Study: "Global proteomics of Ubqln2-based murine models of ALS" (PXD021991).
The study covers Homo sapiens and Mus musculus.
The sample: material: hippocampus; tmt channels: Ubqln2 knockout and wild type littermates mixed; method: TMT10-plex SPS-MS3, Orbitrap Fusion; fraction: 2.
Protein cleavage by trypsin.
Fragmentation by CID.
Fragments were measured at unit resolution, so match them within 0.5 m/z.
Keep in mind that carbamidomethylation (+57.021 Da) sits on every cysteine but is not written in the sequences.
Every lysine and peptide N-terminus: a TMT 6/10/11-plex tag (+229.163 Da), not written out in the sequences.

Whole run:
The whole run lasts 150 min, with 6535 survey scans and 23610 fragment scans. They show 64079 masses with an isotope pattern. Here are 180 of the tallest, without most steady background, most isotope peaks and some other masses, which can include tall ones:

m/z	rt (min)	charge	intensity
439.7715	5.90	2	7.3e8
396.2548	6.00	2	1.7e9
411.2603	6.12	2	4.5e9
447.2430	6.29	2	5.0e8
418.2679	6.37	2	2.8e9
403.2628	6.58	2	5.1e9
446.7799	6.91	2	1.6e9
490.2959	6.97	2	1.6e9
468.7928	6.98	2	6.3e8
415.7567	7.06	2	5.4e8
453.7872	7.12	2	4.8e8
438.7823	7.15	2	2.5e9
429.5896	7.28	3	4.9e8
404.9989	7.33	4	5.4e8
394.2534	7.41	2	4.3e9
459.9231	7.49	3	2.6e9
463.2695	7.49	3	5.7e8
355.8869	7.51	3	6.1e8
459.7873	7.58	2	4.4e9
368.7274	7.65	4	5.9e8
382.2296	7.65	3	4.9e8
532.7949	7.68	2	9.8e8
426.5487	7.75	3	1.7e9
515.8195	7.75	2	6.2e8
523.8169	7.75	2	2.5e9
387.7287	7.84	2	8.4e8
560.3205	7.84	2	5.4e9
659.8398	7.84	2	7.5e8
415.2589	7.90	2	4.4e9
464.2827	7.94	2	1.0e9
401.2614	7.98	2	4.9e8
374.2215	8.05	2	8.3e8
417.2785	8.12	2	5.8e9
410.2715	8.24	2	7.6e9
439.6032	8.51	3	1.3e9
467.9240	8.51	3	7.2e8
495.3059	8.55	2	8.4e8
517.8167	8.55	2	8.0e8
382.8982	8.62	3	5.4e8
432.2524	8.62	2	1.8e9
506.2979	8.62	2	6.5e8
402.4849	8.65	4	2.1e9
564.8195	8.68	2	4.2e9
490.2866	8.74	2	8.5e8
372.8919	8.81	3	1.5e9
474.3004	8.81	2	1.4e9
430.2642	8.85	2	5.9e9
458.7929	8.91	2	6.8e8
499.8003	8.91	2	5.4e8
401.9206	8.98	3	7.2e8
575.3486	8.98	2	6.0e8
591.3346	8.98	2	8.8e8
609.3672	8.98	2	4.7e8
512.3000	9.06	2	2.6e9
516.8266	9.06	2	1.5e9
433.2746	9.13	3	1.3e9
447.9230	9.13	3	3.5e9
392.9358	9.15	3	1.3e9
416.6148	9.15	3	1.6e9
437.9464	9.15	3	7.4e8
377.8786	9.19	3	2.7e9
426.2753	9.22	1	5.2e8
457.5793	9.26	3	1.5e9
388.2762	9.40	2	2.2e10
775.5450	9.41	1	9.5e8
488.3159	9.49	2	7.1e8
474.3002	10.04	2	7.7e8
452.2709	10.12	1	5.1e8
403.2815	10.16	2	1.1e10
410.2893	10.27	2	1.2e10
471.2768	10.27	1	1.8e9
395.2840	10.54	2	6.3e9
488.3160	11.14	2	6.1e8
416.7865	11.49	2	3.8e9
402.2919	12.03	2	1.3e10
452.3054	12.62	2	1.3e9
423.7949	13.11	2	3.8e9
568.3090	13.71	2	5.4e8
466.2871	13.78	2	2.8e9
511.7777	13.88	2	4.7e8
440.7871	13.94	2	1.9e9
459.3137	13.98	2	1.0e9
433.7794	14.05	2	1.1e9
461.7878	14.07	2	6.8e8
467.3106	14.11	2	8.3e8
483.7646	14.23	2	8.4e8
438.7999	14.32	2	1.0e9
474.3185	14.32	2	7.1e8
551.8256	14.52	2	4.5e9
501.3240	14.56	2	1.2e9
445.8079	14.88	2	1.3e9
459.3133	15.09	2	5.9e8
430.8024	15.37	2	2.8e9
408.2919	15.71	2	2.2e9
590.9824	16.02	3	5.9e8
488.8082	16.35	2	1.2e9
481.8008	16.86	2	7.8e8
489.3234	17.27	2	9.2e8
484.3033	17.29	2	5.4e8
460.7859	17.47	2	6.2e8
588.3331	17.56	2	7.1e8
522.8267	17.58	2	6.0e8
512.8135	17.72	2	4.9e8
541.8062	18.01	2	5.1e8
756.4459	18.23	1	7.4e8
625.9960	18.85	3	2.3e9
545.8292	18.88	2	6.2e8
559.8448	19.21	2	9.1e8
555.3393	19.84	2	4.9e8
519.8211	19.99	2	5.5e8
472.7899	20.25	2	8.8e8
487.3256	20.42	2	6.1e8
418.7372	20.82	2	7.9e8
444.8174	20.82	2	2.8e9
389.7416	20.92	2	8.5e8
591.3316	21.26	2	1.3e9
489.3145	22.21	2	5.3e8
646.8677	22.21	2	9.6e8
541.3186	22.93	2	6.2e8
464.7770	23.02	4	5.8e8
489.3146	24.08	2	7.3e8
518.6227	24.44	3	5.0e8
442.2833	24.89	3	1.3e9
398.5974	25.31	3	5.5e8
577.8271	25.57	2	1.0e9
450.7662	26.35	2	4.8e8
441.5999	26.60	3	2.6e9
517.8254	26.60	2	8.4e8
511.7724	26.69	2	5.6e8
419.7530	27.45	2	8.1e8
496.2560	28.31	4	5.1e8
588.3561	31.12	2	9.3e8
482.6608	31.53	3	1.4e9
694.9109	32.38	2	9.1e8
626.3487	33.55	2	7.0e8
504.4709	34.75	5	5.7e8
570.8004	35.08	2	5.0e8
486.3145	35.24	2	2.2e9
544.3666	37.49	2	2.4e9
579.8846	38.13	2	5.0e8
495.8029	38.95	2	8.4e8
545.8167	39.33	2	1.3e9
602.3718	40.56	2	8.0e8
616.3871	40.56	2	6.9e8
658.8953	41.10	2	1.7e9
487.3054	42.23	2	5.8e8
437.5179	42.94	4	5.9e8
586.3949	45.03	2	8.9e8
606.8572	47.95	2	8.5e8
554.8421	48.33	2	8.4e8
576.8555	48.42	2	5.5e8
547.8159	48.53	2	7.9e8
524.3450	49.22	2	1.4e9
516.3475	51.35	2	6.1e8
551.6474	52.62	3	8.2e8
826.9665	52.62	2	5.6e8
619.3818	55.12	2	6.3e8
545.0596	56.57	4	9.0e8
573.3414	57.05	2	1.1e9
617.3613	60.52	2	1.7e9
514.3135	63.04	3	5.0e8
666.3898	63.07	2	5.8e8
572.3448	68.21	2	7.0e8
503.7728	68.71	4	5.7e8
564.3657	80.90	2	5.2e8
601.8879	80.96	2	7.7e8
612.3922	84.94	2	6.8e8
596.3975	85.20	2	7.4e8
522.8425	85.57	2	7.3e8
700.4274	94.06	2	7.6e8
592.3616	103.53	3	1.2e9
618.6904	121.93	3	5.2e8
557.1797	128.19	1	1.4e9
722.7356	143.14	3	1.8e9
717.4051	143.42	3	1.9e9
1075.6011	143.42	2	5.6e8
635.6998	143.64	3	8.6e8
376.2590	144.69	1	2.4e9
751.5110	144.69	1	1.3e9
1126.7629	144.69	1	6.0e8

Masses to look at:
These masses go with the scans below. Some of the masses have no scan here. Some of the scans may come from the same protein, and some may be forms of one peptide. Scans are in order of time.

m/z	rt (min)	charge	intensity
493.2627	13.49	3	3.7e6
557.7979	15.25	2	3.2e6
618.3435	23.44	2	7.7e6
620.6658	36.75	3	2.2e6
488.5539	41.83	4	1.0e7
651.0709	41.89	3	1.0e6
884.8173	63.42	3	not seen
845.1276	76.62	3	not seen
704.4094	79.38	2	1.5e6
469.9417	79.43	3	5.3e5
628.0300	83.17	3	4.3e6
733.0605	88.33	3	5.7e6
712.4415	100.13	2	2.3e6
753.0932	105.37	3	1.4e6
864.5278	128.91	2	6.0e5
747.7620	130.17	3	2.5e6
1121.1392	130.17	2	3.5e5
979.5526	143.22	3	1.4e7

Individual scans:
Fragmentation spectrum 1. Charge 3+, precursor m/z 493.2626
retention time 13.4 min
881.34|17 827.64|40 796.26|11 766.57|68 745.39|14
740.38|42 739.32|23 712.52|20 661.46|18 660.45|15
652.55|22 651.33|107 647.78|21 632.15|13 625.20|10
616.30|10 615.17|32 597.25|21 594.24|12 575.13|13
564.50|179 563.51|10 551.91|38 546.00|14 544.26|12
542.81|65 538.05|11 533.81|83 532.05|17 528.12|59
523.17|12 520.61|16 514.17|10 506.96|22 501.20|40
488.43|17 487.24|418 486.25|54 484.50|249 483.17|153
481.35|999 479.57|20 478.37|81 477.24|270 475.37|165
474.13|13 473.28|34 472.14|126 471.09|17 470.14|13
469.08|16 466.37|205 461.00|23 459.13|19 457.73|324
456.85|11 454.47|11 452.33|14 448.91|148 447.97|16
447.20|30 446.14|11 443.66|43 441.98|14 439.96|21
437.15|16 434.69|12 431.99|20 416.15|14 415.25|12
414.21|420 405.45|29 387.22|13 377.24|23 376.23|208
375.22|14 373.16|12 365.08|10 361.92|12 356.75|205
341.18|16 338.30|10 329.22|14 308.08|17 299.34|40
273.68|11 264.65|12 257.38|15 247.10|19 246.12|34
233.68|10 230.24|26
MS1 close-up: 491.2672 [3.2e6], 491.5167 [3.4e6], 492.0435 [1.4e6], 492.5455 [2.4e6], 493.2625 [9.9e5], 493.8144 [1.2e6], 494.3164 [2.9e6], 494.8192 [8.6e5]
Likeliest peptide: VHMDDSSTK
Confidence: 99%
From: Amyloid beta A4 precursor protein-binding family B member 1-interacting protein (Apbb1ip, Q8R5A3)
Interpreted peaks:
414.21 b5 2+
487.24 p-H2O 3+
457.73 b6 2+
477.24 y2
376.23 y1
356.75 b4 2+
466.37 b2
564.50 y3
448.91 b6-H2O 2+
651.33 y4
478.37 y2 iso1
766.57 y5
299.34 b3 2+
827.64 b5
501.20 b7 2+
551.91 b8 2+
377.24 y1 iso1
506.96 y7 2+
712.52 b4

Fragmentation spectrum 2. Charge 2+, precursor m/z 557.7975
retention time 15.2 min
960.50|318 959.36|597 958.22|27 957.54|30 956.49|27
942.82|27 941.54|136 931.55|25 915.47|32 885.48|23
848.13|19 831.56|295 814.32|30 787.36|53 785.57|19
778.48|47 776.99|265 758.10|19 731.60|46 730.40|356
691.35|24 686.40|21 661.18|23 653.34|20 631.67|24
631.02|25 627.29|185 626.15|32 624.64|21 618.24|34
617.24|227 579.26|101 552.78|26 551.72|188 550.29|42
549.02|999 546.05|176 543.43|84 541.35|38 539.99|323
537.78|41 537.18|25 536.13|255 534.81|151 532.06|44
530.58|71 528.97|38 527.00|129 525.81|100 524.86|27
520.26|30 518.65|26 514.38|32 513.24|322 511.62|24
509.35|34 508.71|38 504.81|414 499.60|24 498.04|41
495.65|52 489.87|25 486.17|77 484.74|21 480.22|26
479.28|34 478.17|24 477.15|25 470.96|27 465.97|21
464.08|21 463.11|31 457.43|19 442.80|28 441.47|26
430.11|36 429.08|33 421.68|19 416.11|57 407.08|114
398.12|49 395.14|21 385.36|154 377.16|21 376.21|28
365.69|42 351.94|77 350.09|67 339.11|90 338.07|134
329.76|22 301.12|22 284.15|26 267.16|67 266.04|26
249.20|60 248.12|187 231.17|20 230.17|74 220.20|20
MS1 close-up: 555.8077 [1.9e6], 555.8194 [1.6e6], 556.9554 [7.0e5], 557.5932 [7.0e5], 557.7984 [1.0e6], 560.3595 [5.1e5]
Likeliest peptide: AGAGMITQH
Confidence: 99%
From: SAFB-like transcription modulator (Sltm, Q8CH25)
Interpreted peaks:
549.02 p-H2O 2+
959.36 b8
730.40 b6
960.50 b8 iso1
831.56 b7
617.24 b5
385.36 y3
941.54 b8-H2O
486.17 b4
618.24 b5 iso1
284.15 y2
301.12 b1
686.40 y6

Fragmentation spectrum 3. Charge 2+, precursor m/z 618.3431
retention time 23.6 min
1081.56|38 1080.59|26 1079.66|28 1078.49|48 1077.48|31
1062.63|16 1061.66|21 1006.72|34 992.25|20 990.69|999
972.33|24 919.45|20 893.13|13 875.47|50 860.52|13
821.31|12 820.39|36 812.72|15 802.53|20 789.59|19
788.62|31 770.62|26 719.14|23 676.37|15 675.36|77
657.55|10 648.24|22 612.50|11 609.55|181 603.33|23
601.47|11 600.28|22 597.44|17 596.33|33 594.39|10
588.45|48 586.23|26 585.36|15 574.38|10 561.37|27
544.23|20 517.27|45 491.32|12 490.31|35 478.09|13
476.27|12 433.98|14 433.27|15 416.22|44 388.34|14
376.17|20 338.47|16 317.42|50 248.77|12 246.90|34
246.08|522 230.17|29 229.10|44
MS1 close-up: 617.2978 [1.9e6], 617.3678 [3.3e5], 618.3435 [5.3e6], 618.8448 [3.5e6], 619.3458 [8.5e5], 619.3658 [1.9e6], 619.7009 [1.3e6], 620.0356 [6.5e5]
Likeliest peptide: SVTASLSDAR
Confidence: 99%
From: Protein transport protein Sec24A (Sec24a, Q3U2P1)
Interpreted peaks:
990.69 b8
246.08 y2
609.55 p-H2O 2+
675.36 b5
875.47 b7
588.45 b4
517.27 b3
416.22 b2
229.10 y2-NH3
820.39 y8
561.37 y5
648.24 y6
1061.66 b9
544.23 y5-NH3
919.45 y9
1062.63 b9 iso1
676.37 b5 iso1
821.31 y8 iso1

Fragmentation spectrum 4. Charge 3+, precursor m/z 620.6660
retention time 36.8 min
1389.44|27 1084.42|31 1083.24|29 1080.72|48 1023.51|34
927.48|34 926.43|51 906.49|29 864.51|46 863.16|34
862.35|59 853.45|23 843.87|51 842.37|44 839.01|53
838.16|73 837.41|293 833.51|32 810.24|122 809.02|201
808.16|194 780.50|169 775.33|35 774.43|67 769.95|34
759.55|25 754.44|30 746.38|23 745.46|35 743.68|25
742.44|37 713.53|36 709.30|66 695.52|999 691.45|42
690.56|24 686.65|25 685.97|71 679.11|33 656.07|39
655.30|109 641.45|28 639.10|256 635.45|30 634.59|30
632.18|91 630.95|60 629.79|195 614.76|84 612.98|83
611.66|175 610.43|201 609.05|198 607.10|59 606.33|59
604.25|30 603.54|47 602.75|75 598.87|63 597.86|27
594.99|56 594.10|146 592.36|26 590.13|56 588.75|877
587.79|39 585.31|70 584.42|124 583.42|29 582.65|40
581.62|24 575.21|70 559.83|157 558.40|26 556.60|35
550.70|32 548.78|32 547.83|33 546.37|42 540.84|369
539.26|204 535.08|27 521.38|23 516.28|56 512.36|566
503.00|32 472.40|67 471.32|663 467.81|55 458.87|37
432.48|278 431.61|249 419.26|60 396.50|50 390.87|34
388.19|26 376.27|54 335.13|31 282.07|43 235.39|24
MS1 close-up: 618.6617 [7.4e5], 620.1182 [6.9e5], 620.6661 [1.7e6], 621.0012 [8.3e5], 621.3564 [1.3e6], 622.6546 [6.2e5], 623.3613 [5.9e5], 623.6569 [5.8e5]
Likeliest peptide: ASGTYAGPPSSALPAQR
Confidence: 99%
From: Transcription factor Gibbin (Ahdc1, Q6PAL7)
Interpreted peaks:
695.52 b13 2+
471.32 y4
512.36 y10 2+
540.84 y11 2+
837.41 b7
639.10 b12 2+
629.79 b12-H2O 2+
780.50 b6 or y16 2+
559.83 b10 2+
584.42 y5
655.30 y6
614.76 p-H2O 3+
472.40 y4 iso1
709.30 b5
926.43 y9
1080.72 y11
691.45 b5-H2O
546.37 b4
742.44 y7
1023.51 y10
927.48 y9 iso1
388.19 b2

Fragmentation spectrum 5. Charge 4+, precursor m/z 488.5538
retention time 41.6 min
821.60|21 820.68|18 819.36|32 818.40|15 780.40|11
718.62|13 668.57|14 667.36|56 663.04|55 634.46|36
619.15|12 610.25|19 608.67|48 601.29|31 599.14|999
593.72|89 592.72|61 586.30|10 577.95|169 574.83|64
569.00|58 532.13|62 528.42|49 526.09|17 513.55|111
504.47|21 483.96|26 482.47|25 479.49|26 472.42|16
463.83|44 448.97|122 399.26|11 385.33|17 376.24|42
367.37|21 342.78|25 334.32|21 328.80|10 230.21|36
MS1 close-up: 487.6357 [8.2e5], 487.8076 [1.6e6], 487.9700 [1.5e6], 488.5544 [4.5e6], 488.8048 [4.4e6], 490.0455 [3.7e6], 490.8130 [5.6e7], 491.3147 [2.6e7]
Likeliest peptide: RIQGIEEYKK
Confidence: 99%
From: Cytoplasmic dynein 1 light intermediate chain 1 (Dync1li1, Q8R1Q8)
Interpreted peaks:
599.14 a3
577.95 y5 2+
448.97 y3 2+
513.55 y4 2+
667.36 b4-NH3
663.04 y7 2+
528.42 b7 2+
463.83 b6 2+
376.24 y1
634.46 y6 2+
342.78 b4 2+
367.37 y2 2+

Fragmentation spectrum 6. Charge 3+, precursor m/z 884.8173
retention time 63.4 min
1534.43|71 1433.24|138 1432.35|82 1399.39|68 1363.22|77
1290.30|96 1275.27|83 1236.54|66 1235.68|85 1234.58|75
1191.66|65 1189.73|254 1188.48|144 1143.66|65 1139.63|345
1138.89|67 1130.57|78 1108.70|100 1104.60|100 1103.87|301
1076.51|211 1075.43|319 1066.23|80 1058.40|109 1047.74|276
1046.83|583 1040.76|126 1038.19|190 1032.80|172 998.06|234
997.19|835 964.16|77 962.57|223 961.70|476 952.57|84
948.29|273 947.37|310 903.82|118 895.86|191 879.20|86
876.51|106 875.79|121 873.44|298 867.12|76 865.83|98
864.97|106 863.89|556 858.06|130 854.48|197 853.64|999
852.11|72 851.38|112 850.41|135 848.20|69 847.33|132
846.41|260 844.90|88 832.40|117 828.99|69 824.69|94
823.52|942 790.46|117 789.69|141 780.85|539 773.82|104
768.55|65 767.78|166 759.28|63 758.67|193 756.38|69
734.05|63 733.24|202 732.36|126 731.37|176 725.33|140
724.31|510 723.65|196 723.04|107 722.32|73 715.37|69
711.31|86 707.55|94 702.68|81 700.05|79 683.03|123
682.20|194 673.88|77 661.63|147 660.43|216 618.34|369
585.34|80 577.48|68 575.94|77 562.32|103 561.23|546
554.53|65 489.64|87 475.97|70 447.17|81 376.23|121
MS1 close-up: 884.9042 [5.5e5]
Likeliest peptide: LELHQQEQQTLQTDAVNAK
Confidence: 99%
From: Transmembrane and coiled-coil domain protein 3 (Tmcc3, Q8R310)
Interpreted peaks:
853.64 b12 2+
997.19 b15 2+
1046.83 b16 2+
561.23 y3
961.70 b14 2+
618.34 b8 2+
1075.43 y8
947.37 y7
1103.87 b17 2+
846.41 y6
660.43 y4
1076.51 y8 iso1
733.24 b10 2+
682.20 b9 2+
731.37 y5
1188.48 y9
789.69 b11 2+
850.41 b5
847.33 y6 iso1
376.23 y1
903.82 b13 2+
832.40 b5-H2O
1058.40 y8-NH3
773.82 y12 2+
562.32 y3 iso1
489.64 b6 2+
1235.68 b8
952.57 b14-H2O 2+
447.17 y2
585.34 b3
722.32 b4
828.99 y13-H2O 2+
1138.89 b18 2+
1236.54 b8 iso1

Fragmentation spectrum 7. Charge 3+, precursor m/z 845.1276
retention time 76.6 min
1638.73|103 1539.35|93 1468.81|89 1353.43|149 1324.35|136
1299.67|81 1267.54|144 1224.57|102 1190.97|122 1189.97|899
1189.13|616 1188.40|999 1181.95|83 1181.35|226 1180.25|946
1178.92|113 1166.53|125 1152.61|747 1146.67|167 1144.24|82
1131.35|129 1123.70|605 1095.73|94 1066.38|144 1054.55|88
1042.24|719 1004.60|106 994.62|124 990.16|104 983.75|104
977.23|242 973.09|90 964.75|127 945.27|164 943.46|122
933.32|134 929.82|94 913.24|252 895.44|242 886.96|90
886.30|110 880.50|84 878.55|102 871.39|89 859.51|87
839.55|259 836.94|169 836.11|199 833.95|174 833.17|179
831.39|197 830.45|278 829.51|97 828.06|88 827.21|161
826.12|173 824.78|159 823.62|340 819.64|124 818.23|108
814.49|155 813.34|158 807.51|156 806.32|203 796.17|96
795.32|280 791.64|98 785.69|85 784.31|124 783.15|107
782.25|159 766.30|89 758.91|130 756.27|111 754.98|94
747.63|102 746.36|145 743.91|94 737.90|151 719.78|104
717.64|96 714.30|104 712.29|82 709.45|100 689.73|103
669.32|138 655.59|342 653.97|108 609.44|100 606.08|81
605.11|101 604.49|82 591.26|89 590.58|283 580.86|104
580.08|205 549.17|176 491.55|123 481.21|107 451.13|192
Likeliest peptide: PNGGNILVTEENKEEYIR
Confidence: 99%
From: E3 ubiquitin-protein ligase Itchy (Itch, Q8C863)
Interpreted peaks:
1180.25 b17 2+
1042.24 b15 2+
1123.70 b16 2+
655.59 y8 2+
895.44 b7
580.08 y4
451.13 y3
782.25 b6
1353.43 b11
1066.38 y6
669.32 b5
990.16 y14 2+
719.78 y9 2+
1638.73 y11
1224.57 b10

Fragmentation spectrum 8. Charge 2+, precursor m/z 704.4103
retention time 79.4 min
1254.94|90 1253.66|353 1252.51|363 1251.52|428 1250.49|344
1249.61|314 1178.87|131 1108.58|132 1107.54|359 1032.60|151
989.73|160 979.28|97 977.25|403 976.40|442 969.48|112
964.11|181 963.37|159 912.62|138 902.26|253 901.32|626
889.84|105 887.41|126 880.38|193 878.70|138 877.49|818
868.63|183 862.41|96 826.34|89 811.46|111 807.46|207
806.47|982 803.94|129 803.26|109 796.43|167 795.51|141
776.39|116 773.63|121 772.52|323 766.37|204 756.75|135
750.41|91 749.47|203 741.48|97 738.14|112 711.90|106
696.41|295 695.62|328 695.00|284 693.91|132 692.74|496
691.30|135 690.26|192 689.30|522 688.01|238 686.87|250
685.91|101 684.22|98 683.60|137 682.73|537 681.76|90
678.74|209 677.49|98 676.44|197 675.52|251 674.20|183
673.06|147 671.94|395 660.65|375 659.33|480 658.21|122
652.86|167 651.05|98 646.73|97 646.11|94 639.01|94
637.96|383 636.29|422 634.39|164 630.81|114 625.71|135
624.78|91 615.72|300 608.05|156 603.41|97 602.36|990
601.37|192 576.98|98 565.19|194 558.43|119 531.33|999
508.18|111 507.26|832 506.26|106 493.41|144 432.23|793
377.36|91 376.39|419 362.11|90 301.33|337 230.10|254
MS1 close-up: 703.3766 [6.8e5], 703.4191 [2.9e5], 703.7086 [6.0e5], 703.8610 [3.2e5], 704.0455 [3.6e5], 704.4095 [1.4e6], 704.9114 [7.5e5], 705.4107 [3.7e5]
Likeliest peptide: AMVAGLEMK
Confidence: 99%
From: Inositol polyphosphate 5-phosphatase OCRL (Ocrl, Q6NVF0)
Interpreted peaks:
531.33 b3
602.36 b4
806.47 y5
507.26 y2
877.49 y6
432.23 b2
659.33 b5
976.40 y7
636.29 y3
376.39 y1
1107.54 y8
301.33 b1
695.62 p-H2O 2+
772.52 b6
807.46 y5 iso1
749.47 y4
1032.60 b8
1108.58 y8 iso1
773.63 b6 iso1
508.18 y2 iso1
603.41 b4 iso1
750.41 y4 iso1
377.36 y1 iso1

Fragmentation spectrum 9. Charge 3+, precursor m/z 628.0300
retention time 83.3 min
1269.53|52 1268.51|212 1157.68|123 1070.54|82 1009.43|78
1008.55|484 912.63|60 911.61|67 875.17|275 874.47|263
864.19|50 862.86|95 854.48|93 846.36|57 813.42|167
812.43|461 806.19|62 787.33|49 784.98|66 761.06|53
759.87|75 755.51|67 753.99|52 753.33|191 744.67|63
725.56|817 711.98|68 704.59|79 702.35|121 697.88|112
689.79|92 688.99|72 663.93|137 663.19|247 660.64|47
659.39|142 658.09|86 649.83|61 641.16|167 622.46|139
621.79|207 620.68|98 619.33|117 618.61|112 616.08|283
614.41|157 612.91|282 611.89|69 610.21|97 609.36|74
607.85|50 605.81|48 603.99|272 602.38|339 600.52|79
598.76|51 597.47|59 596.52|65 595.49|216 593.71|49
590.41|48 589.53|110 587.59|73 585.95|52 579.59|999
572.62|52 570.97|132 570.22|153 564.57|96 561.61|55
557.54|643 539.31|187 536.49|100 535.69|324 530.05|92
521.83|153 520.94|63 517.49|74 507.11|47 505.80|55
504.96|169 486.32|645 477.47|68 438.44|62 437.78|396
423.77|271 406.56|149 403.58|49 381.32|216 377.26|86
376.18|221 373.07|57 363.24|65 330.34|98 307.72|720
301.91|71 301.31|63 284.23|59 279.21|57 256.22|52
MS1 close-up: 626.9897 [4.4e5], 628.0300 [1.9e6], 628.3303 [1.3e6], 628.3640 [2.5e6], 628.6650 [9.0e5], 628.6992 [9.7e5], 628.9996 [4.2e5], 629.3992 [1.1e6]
Likeliest peptide: RIDFIPVSPAPSPTR
Confidence: 99%
From: P2R1A-PPP2R2A-interacting phosphatase regulator 1 (Pabir1, Q9DB52)
Interpreted peaks:
579.59 b8 2+
725.56 y7
307.72 b3 2+
486.32 b6 2+
557.54 y5
1008.55 y10
812.43 y8
437.78 b5 2+
535.69 b7 2+
874.47 b5
381.32 b4 2+
1268.51 y12
539.31 y5-H2O
504.96 y10 2+
813.42 y8 iso1
614.41 b3
1157.68 b8
854.48 b14 2+
1070.54 b7
1009.43 y10 iso1
711.98 b11 2+
911.61 y9
755.51 b12 2+
363.24 y7 2+
561.61 y11 2+
1269.53 y12 iso1

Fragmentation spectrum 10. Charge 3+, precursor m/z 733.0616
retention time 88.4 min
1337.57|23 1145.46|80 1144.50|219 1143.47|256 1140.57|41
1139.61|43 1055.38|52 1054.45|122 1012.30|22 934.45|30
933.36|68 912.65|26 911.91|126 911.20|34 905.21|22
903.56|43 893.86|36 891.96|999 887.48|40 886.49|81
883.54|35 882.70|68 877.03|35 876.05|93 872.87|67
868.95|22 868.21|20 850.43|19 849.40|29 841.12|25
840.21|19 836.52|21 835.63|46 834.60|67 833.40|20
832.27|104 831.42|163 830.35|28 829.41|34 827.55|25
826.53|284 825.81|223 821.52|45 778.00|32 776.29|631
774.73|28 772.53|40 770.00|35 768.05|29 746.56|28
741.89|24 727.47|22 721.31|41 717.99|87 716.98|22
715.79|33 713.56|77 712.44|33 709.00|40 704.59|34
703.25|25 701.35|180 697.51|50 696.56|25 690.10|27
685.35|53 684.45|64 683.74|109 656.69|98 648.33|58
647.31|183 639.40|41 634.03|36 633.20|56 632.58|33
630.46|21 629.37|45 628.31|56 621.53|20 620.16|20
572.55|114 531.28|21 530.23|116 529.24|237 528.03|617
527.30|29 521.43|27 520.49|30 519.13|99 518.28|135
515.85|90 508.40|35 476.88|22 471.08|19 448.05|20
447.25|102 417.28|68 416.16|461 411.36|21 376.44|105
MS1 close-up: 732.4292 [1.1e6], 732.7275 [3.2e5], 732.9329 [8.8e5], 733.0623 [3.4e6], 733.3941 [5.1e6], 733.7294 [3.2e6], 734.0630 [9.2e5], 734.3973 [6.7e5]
Likeliest peptide: LEASTSDPLPAGGGSVLPGSR
Confidence: 99%
From: PH and SEC7 domain-containing protein 1 (Psd, Q5DTT2)
Interpreted peaks:
891.96 b17 2+
776.29 b15-H2O 2+
528.03 y12 2+
416.16 y4
1143.47 b9
825.81 b16-H2O 2+
1144.50 b9 iso1
647.31 b11-H2O 2+
1054.45 y12
656.69 b11 2+
515.85 b8 2+
886.49 y10
933.36 b7
417.28 y4 iso1
628.31 y6
1055.38 y12 iso1
887.48 y10 iso1
829.41 y9
934.45 b7 iso1

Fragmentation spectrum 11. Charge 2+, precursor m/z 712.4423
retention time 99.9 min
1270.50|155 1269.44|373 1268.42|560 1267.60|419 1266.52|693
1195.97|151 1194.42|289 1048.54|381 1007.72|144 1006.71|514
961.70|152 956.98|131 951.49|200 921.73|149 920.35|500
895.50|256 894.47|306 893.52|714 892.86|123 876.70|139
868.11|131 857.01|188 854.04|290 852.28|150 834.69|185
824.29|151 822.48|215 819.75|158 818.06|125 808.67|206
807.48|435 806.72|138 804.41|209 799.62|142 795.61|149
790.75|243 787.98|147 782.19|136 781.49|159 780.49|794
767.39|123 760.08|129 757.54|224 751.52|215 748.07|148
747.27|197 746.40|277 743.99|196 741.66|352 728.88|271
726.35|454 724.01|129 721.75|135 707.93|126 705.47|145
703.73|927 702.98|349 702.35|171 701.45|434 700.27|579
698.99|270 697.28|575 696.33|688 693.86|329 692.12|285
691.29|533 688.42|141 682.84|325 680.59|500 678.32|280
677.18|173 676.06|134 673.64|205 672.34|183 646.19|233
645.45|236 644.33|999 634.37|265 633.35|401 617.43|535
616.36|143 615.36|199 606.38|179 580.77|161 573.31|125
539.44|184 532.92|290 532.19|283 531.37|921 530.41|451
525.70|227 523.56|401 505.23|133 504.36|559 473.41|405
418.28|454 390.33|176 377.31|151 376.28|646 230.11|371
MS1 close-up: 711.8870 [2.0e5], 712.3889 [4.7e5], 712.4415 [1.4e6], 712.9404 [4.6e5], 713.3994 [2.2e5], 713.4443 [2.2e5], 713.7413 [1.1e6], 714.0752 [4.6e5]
Likeliest peptide: GMILYLQK
Confidence: 99%
From: PH and SEC7 domain-containing protein 1 (Psd, Q5DTT2)
Interpreted peaks:
644.33 b4
703.73 p-H2O 2+
531.37 b3
780.49 y4
893.52 y5
376.28 y1
504.36 y2
617.43 y3
1006.71 y6
418.28 b2
807.48 b5
1048.54 b7
894.47 y5 iso1
532.19 b3 iso1
645.45 b4 iso1
808.67 b5 iso1
390.33 a2
781.49 y4 iso1
377.31 y1 iso1
1007.72 y6 iso1
505.23 y2 iso1

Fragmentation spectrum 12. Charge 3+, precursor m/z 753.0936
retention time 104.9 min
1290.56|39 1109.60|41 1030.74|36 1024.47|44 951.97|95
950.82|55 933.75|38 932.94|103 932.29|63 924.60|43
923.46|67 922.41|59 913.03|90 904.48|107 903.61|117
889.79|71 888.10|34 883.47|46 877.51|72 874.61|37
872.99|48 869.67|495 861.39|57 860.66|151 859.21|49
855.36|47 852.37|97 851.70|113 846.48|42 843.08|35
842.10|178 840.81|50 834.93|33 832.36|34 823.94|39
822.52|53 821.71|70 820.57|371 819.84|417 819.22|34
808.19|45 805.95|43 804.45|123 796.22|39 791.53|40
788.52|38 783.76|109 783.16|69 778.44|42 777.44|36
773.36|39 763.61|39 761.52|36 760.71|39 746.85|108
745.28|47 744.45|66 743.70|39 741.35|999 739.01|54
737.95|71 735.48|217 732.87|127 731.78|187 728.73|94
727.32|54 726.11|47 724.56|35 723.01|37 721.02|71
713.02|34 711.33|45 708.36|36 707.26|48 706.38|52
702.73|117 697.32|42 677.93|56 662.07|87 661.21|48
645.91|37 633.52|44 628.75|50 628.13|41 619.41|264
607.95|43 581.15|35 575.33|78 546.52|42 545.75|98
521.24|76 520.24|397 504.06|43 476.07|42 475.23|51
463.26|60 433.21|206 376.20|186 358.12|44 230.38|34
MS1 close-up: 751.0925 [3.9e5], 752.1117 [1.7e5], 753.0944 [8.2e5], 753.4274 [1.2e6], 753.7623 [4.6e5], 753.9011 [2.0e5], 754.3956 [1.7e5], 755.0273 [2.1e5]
Likeliest peptide: QPEIGPASVM(+15.99)VGNLVSGK
Confidence: 99%
From: Disco-interacting protein 2 homolog C (DIP2C, Q9Y2E4, Homo sapiens)
Interpreted peaks:
869.67 b15 2+
819.84 b14 2+
520.24 y3
619.41 y4
433.21 y2
376.20 y1
860.66 b15-H2O 2+
903.61 y7
851.70 b6
545.75 b9-H2O 2+
913.03 b16 2+
521.24 y3 iso1
922.41 b7
846.48 y6

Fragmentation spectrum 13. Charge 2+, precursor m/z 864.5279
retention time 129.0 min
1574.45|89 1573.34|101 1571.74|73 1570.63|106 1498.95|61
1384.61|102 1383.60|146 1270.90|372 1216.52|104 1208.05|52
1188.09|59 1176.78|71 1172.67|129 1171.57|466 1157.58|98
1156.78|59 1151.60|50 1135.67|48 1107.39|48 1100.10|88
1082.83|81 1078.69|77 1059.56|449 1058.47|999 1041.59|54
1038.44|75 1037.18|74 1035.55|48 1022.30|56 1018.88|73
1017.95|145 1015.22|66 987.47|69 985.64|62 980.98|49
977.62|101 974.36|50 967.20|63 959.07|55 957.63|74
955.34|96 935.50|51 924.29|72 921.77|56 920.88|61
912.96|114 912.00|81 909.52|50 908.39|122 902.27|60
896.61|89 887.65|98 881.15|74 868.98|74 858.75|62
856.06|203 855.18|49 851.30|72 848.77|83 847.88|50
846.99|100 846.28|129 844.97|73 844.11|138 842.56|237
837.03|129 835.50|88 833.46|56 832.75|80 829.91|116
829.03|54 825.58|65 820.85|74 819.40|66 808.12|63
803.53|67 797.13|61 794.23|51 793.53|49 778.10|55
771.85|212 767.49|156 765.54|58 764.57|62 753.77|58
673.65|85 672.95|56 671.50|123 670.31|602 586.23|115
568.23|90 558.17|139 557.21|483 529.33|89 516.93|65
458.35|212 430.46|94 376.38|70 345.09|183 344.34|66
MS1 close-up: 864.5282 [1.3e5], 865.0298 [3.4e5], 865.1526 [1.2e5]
Likeliest peptide: DLVLPVVTSSTIVR
Confidence: 90%
From: a variant or close relative of Protein transport protein Sec24A (Sec24a, Q3U2P1)
Interpreted peaks:
1058.47 y10
670.31 b4
557.21 b3
1171.57 y11
1059.56 y10 iso1
1270.90 y12
345.09 b1
767.49 b5
1172.67 y11 iso1
671.50 b4 iso1
586.23 y11 2+
529.33 a3
1135.67 b9-H2O

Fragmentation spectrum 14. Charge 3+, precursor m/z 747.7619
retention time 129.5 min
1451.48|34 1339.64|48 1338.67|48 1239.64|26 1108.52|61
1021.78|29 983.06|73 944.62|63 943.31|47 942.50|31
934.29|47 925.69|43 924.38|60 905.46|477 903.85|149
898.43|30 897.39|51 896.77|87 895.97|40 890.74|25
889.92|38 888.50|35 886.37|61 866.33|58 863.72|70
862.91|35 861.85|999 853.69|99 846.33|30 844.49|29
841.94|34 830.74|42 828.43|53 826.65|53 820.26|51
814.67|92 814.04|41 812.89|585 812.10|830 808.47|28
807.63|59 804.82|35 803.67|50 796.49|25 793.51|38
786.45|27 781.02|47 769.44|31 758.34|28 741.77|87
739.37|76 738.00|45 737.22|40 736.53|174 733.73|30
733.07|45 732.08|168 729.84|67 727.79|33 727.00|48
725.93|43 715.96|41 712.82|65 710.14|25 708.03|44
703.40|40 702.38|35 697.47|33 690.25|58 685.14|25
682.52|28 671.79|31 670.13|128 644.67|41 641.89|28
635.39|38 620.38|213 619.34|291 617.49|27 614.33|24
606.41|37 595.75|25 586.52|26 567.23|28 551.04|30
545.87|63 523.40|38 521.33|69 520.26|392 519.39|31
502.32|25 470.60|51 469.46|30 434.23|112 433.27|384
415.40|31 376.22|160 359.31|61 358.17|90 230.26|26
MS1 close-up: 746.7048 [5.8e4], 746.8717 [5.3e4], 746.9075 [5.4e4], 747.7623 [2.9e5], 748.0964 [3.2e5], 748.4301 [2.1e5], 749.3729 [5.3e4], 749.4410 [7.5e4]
Against scan 12, the neutral mass is about 16.00 Da lighter. Shared peaks include that scan's y1, y2, y3 and y4. Shifted by that mass, divided by the ion's charge: scan 12's b14 2+ to 812.10, b15 2+ to 861.85.
Likeliest peptide: QPEIGPASVMVGNLVSGK
Confidence: 99%
From: Disco-interacting protein 2 homolog C (DIP2C, Q9Y2E4, Homo sapiens)
Interpreted peaks:
861.85 b15 2+
812.10 b14 2+
905.46 b16 2+ or b7-NH3
520.26 y3
433.27 y2
619.34 y4
376.22 y1
670.13 b11 2+
434.23 y2 iso1
358.17 b1
741.77 p-H2O 3+
521.33 y3 iso1
1108.52 b9
828.43 y6-H2O
1338.67 b11
1339.64 b11 iso1
697.47 b4
942.50 y17 2+
1239.64 b10

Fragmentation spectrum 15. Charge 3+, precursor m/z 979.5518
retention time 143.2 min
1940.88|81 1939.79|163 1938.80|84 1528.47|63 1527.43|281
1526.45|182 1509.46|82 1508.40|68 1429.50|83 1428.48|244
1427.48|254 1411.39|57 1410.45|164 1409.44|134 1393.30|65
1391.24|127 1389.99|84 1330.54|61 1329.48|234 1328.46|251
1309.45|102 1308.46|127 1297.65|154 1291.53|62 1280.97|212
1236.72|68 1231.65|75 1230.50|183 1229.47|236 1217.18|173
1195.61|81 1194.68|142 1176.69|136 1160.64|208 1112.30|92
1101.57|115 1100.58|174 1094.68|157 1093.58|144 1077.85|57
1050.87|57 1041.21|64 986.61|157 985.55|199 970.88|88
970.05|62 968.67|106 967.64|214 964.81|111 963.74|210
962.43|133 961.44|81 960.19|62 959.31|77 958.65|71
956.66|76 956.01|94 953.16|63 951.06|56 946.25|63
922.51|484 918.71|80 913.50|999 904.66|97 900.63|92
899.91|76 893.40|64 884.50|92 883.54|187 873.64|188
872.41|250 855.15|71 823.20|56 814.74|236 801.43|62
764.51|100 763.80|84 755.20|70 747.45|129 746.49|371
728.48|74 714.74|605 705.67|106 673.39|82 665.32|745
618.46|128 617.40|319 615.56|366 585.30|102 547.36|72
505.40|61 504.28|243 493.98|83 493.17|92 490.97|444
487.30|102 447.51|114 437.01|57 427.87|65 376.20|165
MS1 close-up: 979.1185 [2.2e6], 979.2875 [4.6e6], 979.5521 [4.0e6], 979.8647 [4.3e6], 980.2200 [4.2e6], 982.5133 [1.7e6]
Likeliest peptide: LIEESAIDEVVVTN(+0.98)TIPHEIQK
Confidence: 45%
From: Phosphoribosyl pyrophosphate synthase-associated protein 2 (Prpsap2, Q8R574), if the peptide is right
Interpreted peaks:
913.50 b15-H2O 2+
665.32 b10 2+
714.74 b11 2+
922.51 b15 2+
490.97 y6 2+
746.49 y4
617.40 y3
872.41 b6
504.28 y2
1229.47 b9
814.74 b13 2+
967.64 y15-H2O 2+ or b7-H2O
1160.64 b19 2+
985.55 b7
883.54 y5
1230.50 b9 iso1
1100.58 b8
1217.18 b20 2+
376.20 y1
986.61 b7 iso1
1297.65 y21 2+
1093.58 y7
1194.68 y8
1176.69 y19 2+ or y8-H2O
747.45 y4 iso1
618.46 y3 iso1
1101.57 b8 iso1
585.30 b3
487.30 y2-NH3
884.50 y5 iso1
1112.30 y18 2+
763.80 b12 2+
1195.61 y8 iso1
728.48 y4-H2O
547.36 y7 2+
801.43 b5
970.05 b16-H2O 2+
505.40 y2 iso1

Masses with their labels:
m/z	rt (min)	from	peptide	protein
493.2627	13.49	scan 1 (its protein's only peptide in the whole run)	VHMDDSSTK	Apbb1ip (rests on one peptide)
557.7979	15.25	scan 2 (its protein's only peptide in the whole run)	AGAGMITQH	Sltm (rests on one peptide)
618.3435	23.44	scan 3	SVTASLSDAR	Sec24a
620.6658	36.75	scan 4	ASGTYAGPPSSALPAQR	Ahdc1
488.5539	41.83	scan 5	RIQGIEEYKK	Dync1li1
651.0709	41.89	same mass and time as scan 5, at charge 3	RIQGIEEYKK	Dync1li1
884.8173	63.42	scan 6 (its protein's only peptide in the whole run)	LELHQQEQQTLQTDAVNAK	Tmcc3 (rests on one peptide)
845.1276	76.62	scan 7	PNGGNILVTEENKEEYIR	Itch
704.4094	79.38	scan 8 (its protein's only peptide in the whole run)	AMVAGLEMK	Ocrl (rests on one peptide)
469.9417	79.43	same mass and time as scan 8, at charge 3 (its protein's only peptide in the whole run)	AMVAGLEMK	Ocrl (rests on one peptide)
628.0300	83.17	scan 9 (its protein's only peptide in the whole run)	RIDFIPVSPAPSPTR	Pabir1 (rests on one peptide)
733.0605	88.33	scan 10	LEASTSDPLPAGGGSVLPGSR	Psd
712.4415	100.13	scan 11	GMILYLQK	Psd
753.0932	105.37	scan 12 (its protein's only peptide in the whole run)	QPEIGPASVM(+15.99)VGNLVSGK	DIP2C (rests on one peptide)
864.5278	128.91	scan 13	DLVLPVVTSSTIVR	a variant or close relative of Sec24a
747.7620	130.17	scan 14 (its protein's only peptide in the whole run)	QPEIGPASVMVGNLVSGK	DIP2C (rests on one peptide)
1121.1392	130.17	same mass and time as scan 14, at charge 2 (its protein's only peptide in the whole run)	QPEIGPASVMVGNLVSGK	DIP2C (rests on one peptide)
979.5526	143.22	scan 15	LIEESAIDEVVVTN(+0.98)TIPHEIQK (only a guess)	Prpsap2, if the peptide is right

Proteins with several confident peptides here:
- Scans 3 and 13: 2 peptides of Protein transport protein Sec24A (Sec24a, Q3U2P1) or of its close relatives.
- Scans 10 and 11: 2 peptides of PH and SEC7 domain-containing protein 1 (Psd, Q5DTT2). These scans cover residues 151-171 and 792-799 of its 1024 residues.